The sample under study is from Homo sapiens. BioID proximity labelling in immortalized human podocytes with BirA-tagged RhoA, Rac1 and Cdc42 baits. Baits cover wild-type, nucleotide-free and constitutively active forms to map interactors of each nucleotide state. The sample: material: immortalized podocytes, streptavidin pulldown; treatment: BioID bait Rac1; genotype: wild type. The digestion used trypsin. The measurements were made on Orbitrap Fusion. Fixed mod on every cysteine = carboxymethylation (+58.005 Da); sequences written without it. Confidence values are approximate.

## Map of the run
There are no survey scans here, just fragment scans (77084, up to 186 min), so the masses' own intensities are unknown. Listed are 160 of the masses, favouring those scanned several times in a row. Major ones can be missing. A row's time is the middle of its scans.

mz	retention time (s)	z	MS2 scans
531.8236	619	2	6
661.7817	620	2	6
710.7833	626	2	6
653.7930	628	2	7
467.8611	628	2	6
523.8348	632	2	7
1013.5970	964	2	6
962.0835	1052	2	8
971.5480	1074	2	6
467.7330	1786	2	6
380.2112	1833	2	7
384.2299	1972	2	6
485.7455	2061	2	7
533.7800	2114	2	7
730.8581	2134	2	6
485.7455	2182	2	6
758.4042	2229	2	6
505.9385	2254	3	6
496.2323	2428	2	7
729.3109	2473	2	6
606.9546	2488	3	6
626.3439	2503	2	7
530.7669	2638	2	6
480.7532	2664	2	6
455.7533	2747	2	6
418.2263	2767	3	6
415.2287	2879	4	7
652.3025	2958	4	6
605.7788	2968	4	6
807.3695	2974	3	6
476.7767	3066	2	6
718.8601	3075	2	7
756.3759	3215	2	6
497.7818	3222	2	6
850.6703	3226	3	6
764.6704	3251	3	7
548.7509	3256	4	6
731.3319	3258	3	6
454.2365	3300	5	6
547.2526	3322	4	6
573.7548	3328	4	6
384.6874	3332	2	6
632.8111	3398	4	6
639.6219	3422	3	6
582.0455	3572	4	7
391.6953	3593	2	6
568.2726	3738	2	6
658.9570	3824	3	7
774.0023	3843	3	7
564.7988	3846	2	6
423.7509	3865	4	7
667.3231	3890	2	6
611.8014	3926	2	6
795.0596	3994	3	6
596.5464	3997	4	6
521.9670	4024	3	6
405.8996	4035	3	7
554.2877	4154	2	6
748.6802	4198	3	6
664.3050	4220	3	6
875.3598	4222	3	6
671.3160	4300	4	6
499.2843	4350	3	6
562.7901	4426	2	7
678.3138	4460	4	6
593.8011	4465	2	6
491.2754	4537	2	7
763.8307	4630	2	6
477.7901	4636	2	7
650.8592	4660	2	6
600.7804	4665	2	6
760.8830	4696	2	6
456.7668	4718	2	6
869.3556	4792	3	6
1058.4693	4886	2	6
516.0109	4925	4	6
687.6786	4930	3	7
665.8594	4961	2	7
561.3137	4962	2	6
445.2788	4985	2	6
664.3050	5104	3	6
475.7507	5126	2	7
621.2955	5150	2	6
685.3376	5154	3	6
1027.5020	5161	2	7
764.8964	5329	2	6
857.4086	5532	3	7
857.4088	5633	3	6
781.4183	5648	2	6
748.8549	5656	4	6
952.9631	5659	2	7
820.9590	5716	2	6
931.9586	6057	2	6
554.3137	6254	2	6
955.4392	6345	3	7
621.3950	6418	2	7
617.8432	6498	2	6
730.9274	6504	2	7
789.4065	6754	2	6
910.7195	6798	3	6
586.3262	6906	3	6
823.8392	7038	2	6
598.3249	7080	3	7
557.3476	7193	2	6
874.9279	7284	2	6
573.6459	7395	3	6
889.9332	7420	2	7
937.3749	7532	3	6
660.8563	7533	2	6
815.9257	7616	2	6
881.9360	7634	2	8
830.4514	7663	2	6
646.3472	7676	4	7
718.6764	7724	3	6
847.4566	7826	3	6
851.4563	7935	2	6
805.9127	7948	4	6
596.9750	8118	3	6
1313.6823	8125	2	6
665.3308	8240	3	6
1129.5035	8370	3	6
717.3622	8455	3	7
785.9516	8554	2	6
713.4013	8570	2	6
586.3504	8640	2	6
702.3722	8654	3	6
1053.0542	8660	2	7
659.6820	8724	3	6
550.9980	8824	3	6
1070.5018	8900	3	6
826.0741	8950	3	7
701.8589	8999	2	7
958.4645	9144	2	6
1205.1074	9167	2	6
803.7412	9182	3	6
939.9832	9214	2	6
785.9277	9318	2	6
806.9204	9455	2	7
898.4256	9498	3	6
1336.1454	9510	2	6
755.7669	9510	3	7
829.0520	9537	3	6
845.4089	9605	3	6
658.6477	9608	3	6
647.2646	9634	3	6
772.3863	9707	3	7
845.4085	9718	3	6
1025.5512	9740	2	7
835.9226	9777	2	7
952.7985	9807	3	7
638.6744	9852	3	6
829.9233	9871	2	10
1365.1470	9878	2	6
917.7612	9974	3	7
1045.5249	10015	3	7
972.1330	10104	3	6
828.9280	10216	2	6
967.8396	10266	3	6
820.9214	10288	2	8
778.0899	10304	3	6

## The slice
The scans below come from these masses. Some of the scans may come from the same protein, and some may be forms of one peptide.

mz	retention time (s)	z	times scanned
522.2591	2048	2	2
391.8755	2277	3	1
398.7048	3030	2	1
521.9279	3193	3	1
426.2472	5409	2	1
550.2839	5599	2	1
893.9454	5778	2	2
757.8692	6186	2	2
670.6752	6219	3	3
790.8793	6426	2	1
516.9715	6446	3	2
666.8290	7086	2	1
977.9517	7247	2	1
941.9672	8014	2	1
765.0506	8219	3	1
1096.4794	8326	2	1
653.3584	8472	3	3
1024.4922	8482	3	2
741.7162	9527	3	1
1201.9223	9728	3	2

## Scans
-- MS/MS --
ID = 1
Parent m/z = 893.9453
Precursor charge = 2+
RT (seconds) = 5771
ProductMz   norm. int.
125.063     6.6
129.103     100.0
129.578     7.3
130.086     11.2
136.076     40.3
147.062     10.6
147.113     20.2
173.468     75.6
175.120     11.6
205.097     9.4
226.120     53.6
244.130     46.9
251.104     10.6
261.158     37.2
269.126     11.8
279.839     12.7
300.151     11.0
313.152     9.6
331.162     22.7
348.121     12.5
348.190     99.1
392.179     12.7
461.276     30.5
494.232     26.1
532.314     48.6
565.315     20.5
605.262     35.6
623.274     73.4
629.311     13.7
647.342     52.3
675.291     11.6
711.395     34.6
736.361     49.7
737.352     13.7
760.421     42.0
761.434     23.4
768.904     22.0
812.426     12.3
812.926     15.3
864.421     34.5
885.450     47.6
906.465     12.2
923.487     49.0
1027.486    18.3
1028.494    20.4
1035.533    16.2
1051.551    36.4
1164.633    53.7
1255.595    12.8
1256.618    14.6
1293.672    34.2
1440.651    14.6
First choice: YSDKELQYIDAISNK - confident
Fragment annotation:
| m/z | ion |
|---|---|
| 147.113 | y1 +K |
| 261.158 | y2 +N |
| 348.190 | y3 +S |
| 461.276 | y4 +I |
| 532.314 | y5 +A |
| 647.342 | y6 +D |
| 760.421 | y7 +I |
| 923.487 | y8 +Y |
| 1051.551 | y9 +Q |
| 1164.633 | y10 +L |
| 1293.672 | y11 +E |
| 711.395 | y12++ +K |
| 768.904 | y13++ +D |
| 812.426 | y14++ +S |
| 251.104 | b2 +YS |
| 494.232 | b4 +DK |
| 623.274 | b5 +E |
| 736.361 | b6 +L |
| 864.421 | b7 +Q |
| 1027.486 | b8 +Y |
| 1255.595 | b10 +ID |
| 129.103 | y1-H2O |
| 130.086 | y1-NH3 |
| 244.130 | y2-NH3 |
| 331.162 | y3-NH3 |
| 906.465 | y8-NH3 |
| 348.121 | b3-H2O |
| 605.262 | b5-H2O |
| 885.450 | p-NH3++ |
| 136.076 | imm Y |
| 812.926 | y14++ isotope |
| 1028.494 | b8 isotope |

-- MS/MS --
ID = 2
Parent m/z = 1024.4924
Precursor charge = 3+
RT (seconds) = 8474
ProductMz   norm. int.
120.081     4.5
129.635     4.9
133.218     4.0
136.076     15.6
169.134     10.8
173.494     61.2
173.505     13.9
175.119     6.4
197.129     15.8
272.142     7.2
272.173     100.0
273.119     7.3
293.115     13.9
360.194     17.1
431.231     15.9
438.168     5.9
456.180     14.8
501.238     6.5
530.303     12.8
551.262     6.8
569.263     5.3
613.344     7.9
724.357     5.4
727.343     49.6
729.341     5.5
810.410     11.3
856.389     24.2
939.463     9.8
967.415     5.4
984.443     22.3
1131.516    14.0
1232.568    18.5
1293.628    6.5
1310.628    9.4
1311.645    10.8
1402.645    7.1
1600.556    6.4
First choice: EYYIQLESGQVPVYAVTFQEPENDPR - confident
Fragment annotation:
| m/z | ion |
|---|---|
| 175.119 | y1 +R |
| 272.173 | y2 +P |
| 501.238 | y4 +ND |
| 727.343 | y6 +PE |
| 856.389 | y7 +E |
| 984.443 | y8 +Q |
| 1131.516 | y9 +F |
| 1232.568 | y10 +T |
| 1402.645 | y12 +AV |
| 293.115 | b2 +EY |
| 456.180 | b3 +Y |
| 569.263 | b4 +I |
| 810.410 | b6 +QL |
| 939.463 | b7 +E |
| 1310.628 | b11 |
| 967.415 | y8-NH3 |
| 438.168 | b3-H2O |
| 551.262 | b4-H2O |
| 1293.628 | b11-NH3 |
| 169.134 | VP-CO internal |
| 197.129 | VP internal |
| 273.119 | SGQ internal |
| 360.194 | PVY internal |
| 431.231 | PVYA internal |
| 530.303 | PVYAV internal |
| 120.081 | imm F |
| 136.076 | imm Y |

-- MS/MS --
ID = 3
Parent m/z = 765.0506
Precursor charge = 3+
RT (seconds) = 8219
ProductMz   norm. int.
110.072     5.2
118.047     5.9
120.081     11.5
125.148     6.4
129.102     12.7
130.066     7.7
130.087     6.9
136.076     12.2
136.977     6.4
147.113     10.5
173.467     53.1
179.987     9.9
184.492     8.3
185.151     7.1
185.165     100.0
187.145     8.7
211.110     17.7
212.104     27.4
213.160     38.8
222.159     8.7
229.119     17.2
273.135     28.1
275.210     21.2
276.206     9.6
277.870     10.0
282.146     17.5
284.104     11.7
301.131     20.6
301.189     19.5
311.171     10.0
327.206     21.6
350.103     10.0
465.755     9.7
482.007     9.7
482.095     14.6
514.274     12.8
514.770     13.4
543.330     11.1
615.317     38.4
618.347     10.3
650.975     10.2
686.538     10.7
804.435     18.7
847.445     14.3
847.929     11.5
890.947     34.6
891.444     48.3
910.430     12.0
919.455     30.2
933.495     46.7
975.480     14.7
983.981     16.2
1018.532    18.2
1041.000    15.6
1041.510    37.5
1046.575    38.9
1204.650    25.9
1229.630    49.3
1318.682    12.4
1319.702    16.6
First choice: LVNWSCTLNSAISDIEVDKK - confident
Fragment annotation:
| m/z | ion |
|---|---|
| 147.113 | y1 +K |
| 275.210 | y2 +K |
| 618.347 | y5 +EVD |
| 933.495 | y8 +SDI |
| 1046.575 | y9 +I |
| 1204.650 | y11 +SA |
| 1318.682 | y12 +N |
| 890.947 | y16++ |
| 983.981 | y17++ +W |
| 1041.000 | y18++ +N |
| 213.160 | b2 +LV |
| 327.206 | b3 +N |
| 975.480 | b8 |
| 129.102 | y1-H2O |
| 130.087 | y1-NH3 |
| 185.165 | a2 |
| 350.103 | SCT internal |
| 891.444 | y16++ isotope |
| 1041.510 | y18++ isotope |

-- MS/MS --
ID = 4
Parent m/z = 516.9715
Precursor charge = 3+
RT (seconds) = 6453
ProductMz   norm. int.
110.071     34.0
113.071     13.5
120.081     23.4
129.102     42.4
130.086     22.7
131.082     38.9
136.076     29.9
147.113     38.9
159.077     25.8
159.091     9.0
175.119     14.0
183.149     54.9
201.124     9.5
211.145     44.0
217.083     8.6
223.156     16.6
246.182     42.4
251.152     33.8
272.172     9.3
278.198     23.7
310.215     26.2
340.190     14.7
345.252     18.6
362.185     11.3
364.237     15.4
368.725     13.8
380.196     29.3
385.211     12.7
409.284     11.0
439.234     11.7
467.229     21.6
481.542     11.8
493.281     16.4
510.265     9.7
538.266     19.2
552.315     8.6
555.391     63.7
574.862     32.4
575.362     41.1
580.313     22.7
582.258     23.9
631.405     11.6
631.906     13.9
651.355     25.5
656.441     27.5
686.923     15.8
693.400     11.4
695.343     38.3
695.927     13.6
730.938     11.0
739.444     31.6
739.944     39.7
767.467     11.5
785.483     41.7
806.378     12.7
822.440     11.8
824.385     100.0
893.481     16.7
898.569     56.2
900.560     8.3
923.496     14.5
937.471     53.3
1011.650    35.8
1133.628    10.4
First choice: ASELHLLETPLVVK - confident
Fragment annotation:
| m/z | ion |
|---|---|
| 147.113 | y1 +K |
| 246.182 | y2 +V |
| 345.252 | y3 +V |
| 555.391 | y5 +PL |
| 278.198 | y5++ |
| 656.441 | y6 +T |
| 785.483 | y7 +E |
| 898.569 | y8 +L |
| 1011.650 | y9 +L |
| 574.862 | y10++ +H |
| 631.405 | y11++ +L |
| 695.927 | y12++ +E |
| 739.444 | y13++ +S |
| 159.077 | b2 +AS |
| 538.266 | b5 +ELH |
| 651.355 | b6 +L |
| 893.481 | b8 +LE |
| 129.102 | y1-H2O |
| 130.086 | y1-NH3 |
| 767.467 | y7-H2O |
| 686.923 | y12-H2O++ |
| 730.938 | y13-NH3++ |
| 131.082 | a2 |
| 183.149 | PL-CO internal |
| 211.145 | PL internal |
| 217.083 | SE internal |
| 223.156 | LH-CO internal |
| 251.152 | LH internal |
| 310.215 | PLV internal |
| 362.185 | ELH-H2O internal |
| 364.237 | LHL internal |
| 380.196 | ELH internal |
| 409.284 | PLVV internal |
| 467.229 | SELH internal |
| 493.281 | ELHL internal |
| 110.071 | imm H |
| 575.362 | y10++ isotope |
| 631.906 | y11++ isotope |
| 739.944 | y13++ isotope |

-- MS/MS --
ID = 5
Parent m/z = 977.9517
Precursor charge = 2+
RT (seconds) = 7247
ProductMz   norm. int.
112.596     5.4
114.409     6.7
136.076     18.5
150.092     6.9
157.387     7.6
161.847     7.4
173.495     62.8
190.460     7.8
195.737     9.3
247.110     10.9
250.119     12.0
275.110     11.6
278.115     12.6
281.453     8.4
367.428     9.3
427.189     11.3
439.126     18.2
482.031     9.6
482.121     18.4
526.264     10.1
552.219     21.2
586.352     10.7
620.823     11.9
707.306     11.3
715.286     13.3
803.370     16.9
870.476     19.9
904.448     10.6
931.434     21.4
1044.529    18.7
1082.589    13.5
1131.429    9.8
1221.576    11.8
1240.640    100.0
First choice: LCYNYPVIQNYYTSR - confident
Fragment annotation:
| m/z | ion |
|---|---|
| 526.264 | y4 |
| 803.370 | y6 +NY |
| 931.434 | y7 +Q |
| 1044.529 | y8 +I |
| 1240.640 | y10 +PV |
| 620.823 | y10++ |
| 275.110 | b2 +LC |
| 552.219 | b4 +YN |
| 715.286 | b5 +Y |
| 247.110 | a2 |
| 250.119 | YN-CO internal |
| 278.115 | YN internal |
| 136.076 | imm Y |

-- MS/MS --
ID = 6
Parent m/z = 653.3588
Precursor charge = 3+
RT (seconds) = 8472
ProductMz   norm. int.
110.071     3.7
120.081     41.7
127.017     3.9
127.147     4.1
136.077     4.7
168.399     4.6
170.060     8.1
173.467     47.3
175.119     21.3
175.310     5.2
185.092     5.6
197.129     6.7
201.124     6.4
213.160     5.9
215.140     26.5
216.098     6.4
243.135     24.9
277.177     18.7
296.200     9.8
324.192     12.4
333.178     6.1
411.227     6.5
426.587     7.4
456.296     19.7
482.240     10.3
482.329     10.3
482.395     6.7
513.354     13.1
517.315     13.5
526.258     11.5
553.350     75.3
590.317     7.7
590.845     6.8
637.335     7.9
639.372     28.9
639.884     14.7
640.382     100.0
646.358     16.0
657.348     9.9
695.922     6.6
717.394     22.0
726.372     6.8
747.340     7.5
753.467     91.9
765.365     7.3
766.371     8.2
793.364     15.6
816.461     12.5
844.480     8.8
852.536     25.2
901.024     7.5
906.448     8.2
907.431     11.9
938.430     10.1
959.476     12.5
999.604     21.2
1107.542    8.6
First choice: ELVSDLSSQFVISPPALR - confident
Fragment annotation:
| m/z | ion |
|---|---|
| 175.119 | y1 +R |
| 456.296 | y4 +PAL |
| 553.350 | y5 +P |
| 277.177 | y5++ |
| 640.382 | y6 +S |
| 753.467 | y7 +I |
| 852.536 | y8 +V |
| 999.604 | y9 +F |
| 243.135 | b2 +EL |
| 657.348 | b6 |
| 959.476 | b9 +SSQ |
| 324.192 | b3-H2O |
| 411.227 | b4-H2O |
| 526.258 | b5-H2O |
| 726.372 | b7-H2O |
| 215.140 | a2 |
| 185.092 | SP internal |
| 201.124 | LS internal |
| 213.160 | LV internal |
| 216.098 | SQ internal |
| 120.081 | imm F |

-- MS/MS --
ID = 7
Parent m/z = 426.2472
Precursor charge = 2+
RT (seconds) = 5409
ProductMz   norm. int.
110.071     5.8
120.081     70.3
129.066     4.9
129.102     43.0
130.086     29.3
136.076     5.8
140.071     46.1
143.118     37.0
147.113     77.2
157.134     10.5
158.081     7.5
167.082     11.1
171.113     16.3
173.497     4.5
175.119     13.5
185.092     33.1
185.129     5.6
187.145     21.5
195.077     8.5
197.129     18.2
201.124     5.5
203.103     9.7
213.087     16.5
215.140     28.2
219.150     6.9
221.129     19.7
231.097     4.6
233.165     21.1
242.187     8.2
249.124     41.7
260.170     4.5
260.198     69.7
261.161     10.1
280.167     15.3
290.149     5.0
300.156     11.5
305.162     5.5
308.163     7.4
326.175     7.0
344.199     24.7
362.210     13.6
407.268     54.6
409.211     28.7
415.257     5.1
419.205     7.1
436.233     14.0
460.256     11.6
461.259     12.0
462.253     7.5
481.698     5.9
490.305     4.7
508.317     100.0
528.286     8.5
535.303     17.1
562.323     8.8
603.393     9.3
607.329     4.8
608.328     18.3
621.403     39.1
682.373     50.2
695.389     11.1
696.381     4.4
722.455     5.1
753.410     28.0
First choice: ETLTFLK - confident
Fragment annotation:
| m/z | ion |
|---|---|
| 147.113 | y1 +K |
| 260.198 | y2 +L |
| 407.268 | y3 +F |
| 508.317 | y4 +T |
| 621.403 | y5 +L |
| 722.455 | y6 +T |
| 231.097 | b2 +ET |
| 129.102 | y1-H2O |
| 130.086 | y1-NH3 |
| 242.187 | y2-H2O |
| 490.305 | y4-H2O |
| 603.393 | y5-H2O |
| 213.087 | b2-H2O |
| 326.175 | b3-H2O |
| 203.103 | a2 |
| 344.199 | LTF-H2O internal |
| 362.210 | LTF internal |
| 120.081 | imm F |

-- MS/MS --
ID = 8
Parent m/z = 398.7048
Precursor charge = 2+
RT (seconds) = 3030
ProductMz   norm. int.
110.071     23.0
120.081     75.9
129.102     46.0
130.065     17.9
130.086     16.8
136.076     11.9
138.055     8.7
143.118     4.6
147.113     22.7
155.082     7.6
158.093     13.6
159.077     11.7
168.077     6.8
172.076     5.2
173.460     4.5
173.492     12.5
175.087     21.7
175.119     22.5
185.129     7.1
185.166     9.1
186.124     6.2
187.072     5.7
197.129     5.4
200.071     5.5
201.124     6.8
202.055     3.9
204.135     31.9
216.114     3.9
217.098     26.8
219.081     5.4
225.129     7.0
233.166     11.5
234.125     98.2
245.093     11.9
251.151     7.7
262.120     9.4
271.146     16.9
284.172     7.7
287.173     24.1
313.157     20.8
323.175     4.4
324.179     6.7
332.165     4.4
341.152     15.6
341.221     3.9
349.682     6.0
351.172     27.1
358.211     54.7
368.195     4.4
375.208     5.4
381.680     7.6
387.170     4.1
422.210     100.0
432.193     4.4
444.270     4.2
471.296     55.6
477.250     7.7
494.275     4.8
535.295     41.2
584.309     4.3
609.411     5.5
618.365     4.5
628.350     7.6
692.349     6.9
First choice: NFIAM(+15.99)GK - confident
Fragment annotation:
| m/z | ion |
|---|---|
| 147.113 | y1 +K |
| 204.135 | y2 +G |
| 351.172 | y3 +M(+15.99) |
| 422.210 | y4 +A |
| 535.295 | y5 +I |
| 262.120 | b2 +NF |
| 375.208 | b3 +I |
| 129.102 | y1-H2O |
| 130.086 | y1-NH3 |
| 186.124 | y2-H2O |
| 287.173 | y3-CH4SO |
| 358.211 | y4-CH4SO |
| 471.296 | y5-CH4SO |
| 618.365 | y6-CH4SO |
| 245.093 | b2-NH3 |
| 234.125 | a2 |
| 185.129 | IA internal |
| 219.081 | AM(+15.99) internal |
| 332.165 | IAM(+15.99) internal |
| 120.081 | imm F |

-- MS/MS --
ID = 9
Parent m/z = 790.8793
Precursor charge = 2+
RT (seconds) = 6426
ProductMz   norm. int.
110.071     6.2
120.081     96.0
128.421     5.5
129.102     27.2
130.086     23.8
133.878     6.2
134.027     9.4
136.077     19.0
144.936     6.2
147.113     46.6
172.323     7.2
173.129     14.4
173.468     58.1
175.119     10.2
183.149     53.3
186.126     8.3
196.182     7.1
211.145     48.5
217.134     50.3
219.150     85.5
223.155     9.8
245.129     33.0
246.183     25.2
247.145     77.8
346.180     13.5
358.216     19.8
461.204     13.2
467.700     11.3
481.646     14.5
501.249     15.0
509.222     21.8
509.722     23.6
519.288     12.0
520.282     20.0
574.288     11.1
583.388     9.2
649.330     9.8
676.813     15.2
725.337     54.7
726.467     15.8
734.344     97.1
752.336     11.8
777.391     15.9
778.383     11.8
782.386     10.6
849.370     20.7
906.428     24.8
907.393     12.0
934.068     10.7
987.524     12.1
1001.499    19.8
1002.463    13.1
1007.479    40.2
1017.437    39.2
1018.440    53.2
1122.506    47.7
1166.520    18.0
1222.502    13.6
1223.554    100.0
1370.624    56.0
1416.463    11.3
First choice: LPFTDTEQECLVK - confident
Fragment annotation:
| m/z | ion |
|---|---|
| 147.113 | y1 +K |
| 246.183 | y2 +V |
| 520.282 | y4 +CL |
| 649.330 | y5 +E |
| 777.391 | y6 +Q |
| 906.428 | y7 +E |
| 1007.479 | y8 +T |
| 1122.506 | y9 +D |
| 1223.554 | y10 +T |
| 1370.624 | y11 +F |
| 734.344 | y12++ +P |
| 211.145 | b2 +LP |
| 358.216 | b3 +F |
| 574.288 | b5 +TD |
| 1222.502 | b10 |
| 129.102 | y1-H2O |
| 130.086 | y1-NH3 |
| 676.813 | y11-H2O++ |
| 725.337 | y12-H2O++ |
| 183.149 | a2 |
| 217.134 | PF-CO internal |
| 245.129 | PF internal |
| 346.180 | PFT internal |
| 461.204 | PFTD internal |
| 120.081 | imm F |

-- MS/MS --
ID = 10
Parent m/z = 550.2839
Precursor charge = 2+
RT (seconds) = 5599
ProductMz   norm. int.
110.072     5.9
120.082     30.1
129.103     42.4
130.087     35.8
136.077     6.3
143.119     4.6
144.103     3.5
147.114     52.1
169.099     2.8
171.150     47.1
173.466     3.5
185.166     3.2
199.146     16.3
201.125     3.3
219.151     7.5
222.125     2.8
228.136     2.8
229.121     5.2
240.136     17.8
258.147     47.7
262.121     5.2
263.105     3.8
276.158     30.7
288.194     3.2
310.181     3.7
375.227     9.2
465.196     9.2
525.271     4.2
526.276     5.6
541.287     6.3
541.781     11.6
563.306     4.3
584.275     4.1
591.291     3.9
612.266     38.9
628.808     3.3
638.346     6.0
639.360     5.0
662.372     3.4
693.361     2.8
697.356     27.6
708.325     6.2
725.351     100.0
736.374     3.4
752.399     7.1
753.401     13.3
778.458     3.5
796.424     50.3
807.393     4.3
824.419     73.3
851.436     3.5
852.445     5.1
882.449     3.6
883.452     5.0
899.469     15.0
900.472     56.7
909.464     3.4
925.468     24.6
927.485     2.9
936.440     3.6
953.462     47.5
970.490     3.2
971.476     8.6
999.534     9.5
First choice: RFCFLVEK - confident
Fragment annotation:
| m/z | ion |
|---|---|
| 147.114 | y1 +K |
| 276.158 | y2 +E |
| 375.227 | y3 +V |
| 465.196 | b3 +RFC |
| 612.266 | b4 +F |
| 725.351 | b5 +L |
| 824.419 | b6 +V |
| 953.462 | b7 +E |
| 129.103 | y1-H2O |
| 130.087 | y1-NH3 |
| 258.147 | y2-H2O |
| 708.325 | b5-NH3 |
| 807.393 | b6-NH3 |
| 936.440 | b7-NH3 |
| 697.356 | a5 |
| 796.424 | a6 |
| 925.468 | a7 |
| 541.287 | p-H2O++ |
| 541.781 | p-NH3++ |
| 201.125 | VE-CO internal |
| 229.121 | VE internal |
| 120.082 | imm F |

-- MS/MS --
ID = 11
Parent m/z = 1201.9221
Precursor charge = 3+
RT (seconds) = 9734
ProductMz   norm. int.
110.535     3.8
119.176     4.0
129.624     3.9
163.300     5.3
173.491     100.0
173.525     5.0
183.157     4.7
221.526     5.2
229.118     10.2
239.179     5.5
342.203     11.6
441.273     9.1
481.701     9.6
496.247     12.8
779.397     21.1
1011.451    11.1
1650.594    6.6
First choice: DLLVAAEAFSELNHLSPVQGTEASLCAPSVYEGK - tentative
Fragment annotation:
| m/z | ion |
|---|---|
| 496.247 | y4 |
| 779.397 | y7 +PSV |
| 1011.451 | y9 +CA |
| 229.118 | b2 +DL |
| 342.203 | b3 +L |
| 441.273 | b4 +V |

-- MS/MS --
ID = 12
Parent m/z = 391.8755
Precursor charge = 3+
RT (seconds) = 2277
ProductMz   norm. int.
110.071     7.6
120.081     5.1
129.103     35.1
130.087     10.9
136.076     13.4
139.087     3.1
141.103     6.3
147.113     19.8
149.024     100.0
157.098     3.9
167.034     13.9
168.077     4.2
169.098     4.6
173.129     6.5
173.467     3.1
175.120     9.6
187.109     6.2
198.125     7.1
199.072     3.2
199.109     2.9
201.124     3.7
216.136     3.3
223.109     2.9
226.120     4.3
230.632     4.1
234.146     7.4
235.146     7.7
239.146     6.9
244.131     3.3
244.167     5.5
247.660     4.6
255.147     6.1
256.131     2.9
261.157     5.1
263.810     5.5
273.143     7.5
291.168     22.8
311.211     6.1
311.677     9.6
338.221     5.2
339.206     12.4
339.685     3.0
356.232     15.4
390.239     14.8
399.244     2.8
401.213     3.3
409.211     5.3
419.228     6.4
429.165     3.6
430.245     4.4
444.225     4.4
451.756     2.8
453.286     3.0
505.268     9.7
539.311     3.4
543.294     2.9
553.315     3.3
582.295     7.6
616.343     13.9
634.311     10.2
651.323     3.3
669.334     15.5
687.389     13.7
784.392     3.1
First choice: KINPSEDVGSK - confident
Fragment annotation:
| m/z | ion |
|---|---|
| 147.113 | y1 +K |
| 234.146 | y2 +S |
| 291.168 | y3 +G |
| 390.239 | y4 +V |
| 505.268 | y5 +D |
| 634.311 | y6 +E |
| 356.232 | b3 +KIN |
| 453.286 | b4 +P |
| 784.392 | b7 +SED |
| 129.103 | y1-H2O |
| 130.087 | y1-NH3 |
| 216.136 | y2-H2O |
| 187.109 | y4-NH3++ |
| 244.131 | y5-H2O++ |
| 338.221 | b3-H2O |
| 339.206 | b3-NH3 |
| 429.165 | PSED internal |

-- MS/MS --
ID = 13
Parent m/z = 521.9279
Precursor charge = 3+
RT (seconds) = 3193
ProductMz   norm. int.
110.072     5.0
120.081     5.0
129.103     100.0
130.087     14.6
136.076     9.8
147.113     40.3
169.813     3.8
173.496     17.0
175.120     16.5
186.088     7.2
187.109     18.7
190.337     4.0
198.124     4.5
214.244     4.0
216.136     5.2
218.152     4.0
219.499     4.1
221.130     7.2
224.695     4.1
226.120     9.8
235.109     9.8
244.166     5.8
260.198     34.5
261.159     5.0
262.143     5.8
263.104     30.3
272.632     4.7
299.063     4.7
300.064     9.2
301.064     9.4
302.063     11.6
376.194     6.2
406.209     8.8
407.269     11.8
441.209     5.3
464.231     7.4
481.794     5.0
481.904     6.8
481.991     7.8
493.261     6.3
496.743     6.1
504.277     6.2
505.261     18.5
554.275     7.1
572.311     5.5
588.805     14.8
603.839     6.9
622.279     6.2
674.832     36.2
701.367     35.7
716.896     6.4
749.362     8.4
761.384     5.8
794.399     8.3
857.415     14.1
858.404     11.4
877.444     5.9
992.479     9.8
First choice: SKGDALDKCQAELK - confident
Fragment annotation:
| m/z | ion |
|---|---|
| 147.113 | y1 +K |
| 260.198 | y2 +L |
| 749.362 | y6 |
| 877.444 | y7 +K |
| 992.479 | y8 +D |
| 496.743 | y8++ |
| 588.805 | y10++ +AL |
| 674.832 | y12++ +GD |
| 216.136 | b2 +SK |
| 572.311 | b6 |
| 129.103 | y1-H2O |
| 130.087 | y1-NH3 |
| 198.124 | b2-H2O |
| 441.209 | b5-H2O |

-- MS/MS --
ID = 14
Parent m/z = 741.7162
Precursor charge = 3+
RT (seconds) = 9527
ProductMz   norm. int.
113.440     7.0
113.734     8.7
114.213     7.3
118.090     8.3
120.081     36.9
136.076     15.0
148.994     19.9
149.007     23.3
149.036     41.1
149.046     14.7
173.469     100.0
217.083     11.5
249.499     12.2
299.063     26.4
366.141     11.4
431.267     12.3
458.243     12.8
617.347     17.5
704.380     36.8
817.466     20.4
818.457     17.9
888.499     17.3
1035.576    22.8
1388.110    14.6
First choice: TDTPIESFPTVFAISWGQVK - fairly confident
Fragment annotation:
| m/z | ion |
|---|---|
| 431.267 | y4 |
| 617.347 | y5 +W |
| 704.380 | y6 +S |
| 817.466 | y7 +I |
| 888.499 | y8 +A |
| 1035.576 | y9 +F |
| 217.083 | b2 +TD |
| 458.243 | AISW internal |
| 120.081 | imm F |

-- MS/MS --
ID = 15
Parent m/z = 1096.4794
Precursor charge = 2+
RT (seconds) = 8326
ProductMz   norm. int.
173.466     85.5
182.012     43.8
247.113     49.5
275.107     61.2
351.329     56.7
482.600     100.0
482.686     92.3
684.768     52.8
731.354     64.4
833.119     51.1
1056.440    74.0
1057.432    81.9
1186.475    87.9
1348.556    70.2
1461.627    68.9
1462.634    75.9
First choice: CLASGQILYEGLEYCEER - tentative
Fragment annotation:
| m/z | ion |
|---|---|
| 1056.440 | y8 |
| 1348.556 | y10 +YE |
| 1461.627 | y11 +L |
| 275.107 | b2 +CL |
| 247.113 | a2 |
| 1462.634 | y11 isotope |

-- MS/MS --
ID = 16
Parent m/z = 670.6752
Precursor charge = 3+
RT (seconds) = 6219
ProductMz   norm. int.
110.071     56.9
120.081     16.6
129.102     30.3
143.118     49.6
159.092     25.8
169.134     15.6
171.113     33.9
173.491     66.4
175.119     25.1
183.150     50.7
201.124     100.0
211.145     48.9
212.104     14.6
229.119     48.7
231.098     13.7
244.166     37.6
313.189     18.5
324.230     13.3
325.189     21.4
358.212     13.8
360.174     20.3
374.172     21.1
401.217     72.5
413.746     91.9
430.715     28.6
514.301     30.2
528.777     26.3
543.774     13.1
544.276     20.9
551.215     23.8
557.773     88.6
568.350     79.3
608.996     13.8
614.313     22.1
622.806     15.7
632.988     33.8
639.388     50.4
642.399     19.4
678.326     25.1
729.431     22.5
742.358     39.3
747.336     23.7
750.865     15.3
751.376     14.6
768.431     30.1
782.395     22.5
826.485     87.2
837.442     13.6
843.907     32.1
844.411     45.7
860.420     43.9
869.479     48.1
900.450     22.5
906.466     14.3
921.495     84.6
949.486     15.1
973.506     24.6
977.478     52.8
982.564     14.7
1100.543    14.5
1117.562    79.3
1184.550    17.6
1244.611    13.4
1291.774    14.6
First choice: LPLWQQACADPSKIPER - confident
Fragment annotation:
| m/z | ion |
|---|---|
| 175.119 | y1 +R |
| 401.217 | y3 +PE |
| 514.301 | y4 +I |
| 642.399 | y5 +K |
| 729.431 | y6 +S |
| 826.485 | y7 +P |
| 413.746 | y7++ |
| 1244.611 | y11 |
| 622.806 | y11++ |
| 750.865 | y13++ +QQ |
| 843.907 | y14++ +W |
| 900.450 | y15++ +L |
| 632.988 | y16+++ +P |
| 211.145 | b2 +LP |
| 324.230 | b3 +L |
| 1184.550 | b10 |
| 313.189 | y5-NH3++ |
| 678.326 | y12-NH3++ |
| 742.358 | y13-NH3++ |
| 183.150 | a2 |
| 159.092 | imm W |
| 844.411 | y14++ isotope |

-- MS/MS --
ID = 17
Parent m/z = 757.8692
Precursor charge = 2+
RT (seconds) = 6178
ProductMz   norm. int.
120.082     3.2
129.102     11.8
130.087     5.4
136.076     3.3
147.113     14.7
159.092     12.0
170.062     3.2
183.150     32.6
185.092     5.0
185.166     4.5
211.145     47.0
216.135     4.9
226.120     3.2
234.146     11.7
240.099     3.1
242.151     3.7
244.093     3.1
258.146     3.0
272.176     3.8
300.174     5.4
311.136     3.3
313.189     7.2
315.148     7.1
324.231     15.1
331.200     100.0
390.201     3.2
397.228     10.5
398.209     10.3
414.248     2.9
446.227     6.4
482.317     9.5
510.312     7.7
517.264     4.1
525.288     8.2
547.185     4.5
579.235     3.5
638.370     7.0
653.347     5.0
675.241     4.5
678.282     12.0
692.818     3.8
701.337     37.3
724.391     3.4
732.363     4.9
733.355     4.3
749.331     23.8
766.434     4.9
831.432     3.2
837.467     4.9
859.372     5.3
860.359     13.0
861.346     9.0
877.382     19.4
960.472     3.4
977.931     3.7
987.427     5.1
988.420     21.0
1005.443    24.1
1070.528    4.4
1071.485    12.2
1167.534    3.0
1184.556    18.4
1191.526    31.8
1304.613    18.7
Relative to scan 16, the neutral mass is about 495.28 Da lighter. Shared peaks include that scan's b2, b3 and b10. Moved by the same mass: scan 16's y5 to 147.113 (y1 here), y6 to 234.146 (y2 here), y7 to 331.200 (y3 here), y11 to 749.331 (y7 here).
First choice: LPLWQQACADPSK - confident
Fragment annotation:
| m/z | ion |
|---|---|
| 147.113 | y1 +K |
| 234.146 | y2 +S |
| 331.200 | y3 +P |
| 446.227 | y4 +D |
| 517.264 | y5 +A |
| 678.282 | y6 +C |
| 749.331 | y7 +A |
| 877.382 | y8 +Q |
| 1005.443 | y9 +Q |
| 1191.526 | y10 +W |
| 1304.613 | y11 +L |
| 701.337 | y12++ +P |
| 211.145 | b2 +LP |
| 324.231 | b3 +L |
| 510.312 | b4 +W |
| 638.370 | b5 +Q |
| 766.434 | b6 +Q |
| 837.467 | b7 +A |
| 1184.556 | b10 +CAD |
| 129.102 | y1-H2O |
| 130.087 | y1-NH3 |
| 216.135 | y2-H2O |
| 313.189 | y3-H2O |
| 859.372 | y8-H2O |
| 860.359 | y8-NH3 |
| 987.427 | y9-H2O |
| 988.420 | y9-NH3 |
| 692.818 | y12-NH3++ |
| 1167.534 | b10-NH3 |
| 183.150 | a2 |
| 482.317 | a4 |
| 185.092 | PS internal |
| 272.176 | LW-CO internal |
| 300.174 | LW internal |
| 315.148 | WQ internal |
| 397.228 | PLW internal |
| 525.288 | PLWQ internal |
| 653.347 | PLWQQ internal |
| 159.092 | imm W |

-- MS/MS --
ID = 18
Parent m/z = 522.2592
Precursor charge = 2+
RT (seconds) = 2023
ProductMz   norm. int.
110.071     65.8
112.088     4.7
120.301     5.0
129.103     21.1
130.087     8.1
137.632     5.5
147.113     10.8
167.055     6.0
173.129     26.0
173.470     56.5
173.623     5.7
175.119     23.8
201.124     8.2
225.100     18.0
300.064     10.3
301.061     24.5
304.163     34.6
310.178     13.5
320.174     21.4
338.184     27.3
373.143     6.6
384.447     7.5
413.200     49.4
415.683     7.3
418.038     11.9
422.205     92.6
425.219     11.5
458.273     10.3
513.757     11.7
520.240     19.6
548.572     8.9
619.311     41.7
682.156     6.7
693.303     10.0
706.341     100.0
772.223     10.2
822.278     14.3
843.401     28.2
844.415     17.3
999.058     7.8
First choice: SLHSVSEER - confident
Fragment annotation:
| m/z | ion |
|---|---|
| 175.119 | y1 +R |
| 304.163 | y2 +E |
| 520.240 | y4 +SE |
| 619.311 | y5 +V |
| 706.341 | y6 +S |
| 843.401 | y7 +H |
| 422.205 | y7++ |
| 201.124 | b2 +SL |
| 338.184 | b3 +H |
| 425.219 | b4 +S |
| 413.200 | y7-H2O++ |
| 320.174 | b3-H2O |
| 173.129 | a2 |
| 225.100 | HS internal |
| 110.071 | imm H |
| 112.088 | imm R-NH3 |

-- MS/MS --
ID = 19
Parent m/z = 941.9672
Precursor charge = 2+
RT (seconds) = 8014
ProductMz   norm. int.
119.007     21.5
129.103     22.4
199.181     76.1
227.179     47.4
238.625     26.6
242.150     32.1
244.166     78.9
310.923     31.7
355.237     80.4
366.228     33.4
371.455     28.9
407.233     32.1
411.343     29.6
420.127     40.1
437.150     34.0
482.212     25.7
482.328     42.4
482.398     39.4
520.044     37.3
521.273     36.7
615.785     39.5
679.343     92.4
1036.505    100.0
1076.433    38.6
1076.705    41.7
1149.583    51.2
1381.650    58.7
First choice: LIQFCAIDELGTNYPK - confident
Fragment annotation:
| m/z | ion |
|---|---|
| 244.166 | y2 +PK |
| 407.233 | y3 +Y |
| 521.273 | y4 +N |
| 679.343 | y6 +GT |
| 1036.505 | y9 +DEL |
| 1149.583 | y10 +I |
| 1381.650 | y12 +CA |
| 227.179 | b2 +LI |
| 355.237 | b3 +Q |
| 129.103 | y1-H2O |
| 199.181 | a2 |
| 242.150 | IQ internal |
| 437.150 | QFC internal |

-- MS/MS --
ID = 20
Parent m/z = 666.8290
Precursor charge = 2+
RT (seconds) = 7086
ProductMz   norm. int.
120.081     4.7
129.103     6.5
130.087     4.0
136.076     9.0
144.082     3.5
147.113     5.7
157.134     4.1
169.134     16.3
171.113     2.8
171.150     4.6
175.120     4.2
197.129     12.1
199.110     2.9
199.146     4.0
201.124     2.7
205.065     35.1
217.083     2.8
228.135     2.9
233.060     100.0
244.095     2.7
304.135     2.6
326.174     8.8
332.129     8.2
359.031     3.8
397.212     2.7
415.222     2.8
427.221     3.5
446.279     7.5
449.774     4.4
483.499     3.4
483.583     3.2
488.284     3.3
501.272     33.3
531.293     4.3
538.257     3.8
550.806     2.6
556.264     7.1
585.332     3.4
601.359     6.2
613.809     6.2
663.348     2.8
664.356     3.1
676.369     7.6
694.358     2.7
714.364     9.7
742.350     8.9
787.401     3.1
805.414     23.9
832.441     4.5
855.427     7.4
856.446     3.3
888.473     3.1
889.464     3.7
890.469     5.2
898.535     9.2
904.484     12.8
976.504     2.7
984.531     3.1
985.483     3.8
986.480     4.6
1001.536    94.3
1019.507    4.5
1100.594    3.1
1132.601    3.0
First choice: CAVPVETEWLK - confident
Fragment annotation:
| m/z | ion |
|---|---|
| 147.113 | y1 +K |
| 446.279 | y3 +WL |
| 676.369 | y5 +TE |
| 805.414 | y6 +E |
| 904.484 | y7 +V |
| 1001.536 | y8 +P |
| 501.272 | y8++ |
| 550.806 | y9++ +V |
| 233.060 | b2 +CA |
| 332.129 | b3 +V |
| 129.103 | y1-H2O |
| 130.087 | y1-NH3 |
| 787.401 | y6-H2O |
| 205.065 | a2 |
| 304.135 | a3 |
| 169.134 | VP-CO internal |
| 171.113 | AV internal |
| 197.129 | VP internal |
| 326.174 | PVE internal |
| 427.221 | PVET internal |
| 556.264 | PVETE internal |

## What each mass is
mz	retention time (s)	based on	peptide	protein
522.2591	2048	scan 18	SLHSVSEER	AHCTF1
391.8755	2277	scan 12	KINPSEDVGSK	AHCTF1
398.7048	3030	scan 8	NFIAM(+15.99)GK	BAIAP2
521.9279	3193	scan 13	SKGDALDKCQAELK	BAIAP2
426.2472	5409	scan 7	ETLTFLK	AHCTF1
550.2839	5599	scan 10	RFCFLVEK	BAIAP2
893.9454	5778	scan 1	YSDKELQYIDAISNK	BAIAP2
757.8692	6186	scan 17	LPLWQQACADPSK	BAIAP2
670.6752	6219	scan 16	LPLWQQACADPSKIPER	BAIAP2
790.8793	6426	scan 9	LPFTDTEQECLVK	AHCTF1
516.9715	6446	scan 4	ASELHLLETPLVVK	AHCTF1
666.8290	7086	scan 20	CAVPVETEWLK	AHCTF1
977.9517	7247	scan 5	LCYNYPVIQNYYTSR	AHCTF1
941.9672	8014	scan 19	LIQFCAIDELGTNYPK	SAP30BP
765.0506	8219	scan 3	LVNWSCTLNSAISDIEVDKK	VARS1
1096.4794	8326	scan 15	CLASGQILYEGLEYCEER (uncertain)	AHCTF1, if the peptide is right
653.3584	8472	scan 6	ELVSDLSSQFVISPPALR	AHCTF1
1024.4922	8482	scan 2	EYYIQLESGQVPVYAVTFQEPENDPR	AHCTF1
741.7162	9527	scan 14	TDTPIESFPTVFAISWGQVK	AHCTF1
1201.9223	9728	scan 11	DLLVAAEAFSELNHLSPVQGTEASLCAPSVYEGK (uncertain)	AHCTF1, if the peptide is right

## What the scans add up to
- Scans 1, 8, 10, 13, 16 and 17: 6 peptides of BAR/IMD domain-containing adapter protein 2 (BAIAP2, Q9UQB8). These scans cover residues 30-36, 129-142, 157-171, 193-200 and 223-239 of its 552 residues.
- Scans 2, 4, 5, 6, 7, 9, 12, 14, 18 and 20: 10 peptides of Protein ELYS (AHCTF1, Q8WYP5). These scans cover residues 255-280, 498-504, 692-706, 791-810, 928-940, 1167-1180, 1261-1271, 1979-1989, 2060-2068 and 2142-2159 of its 2266 residues. Scans 11 and 15 may belong here too.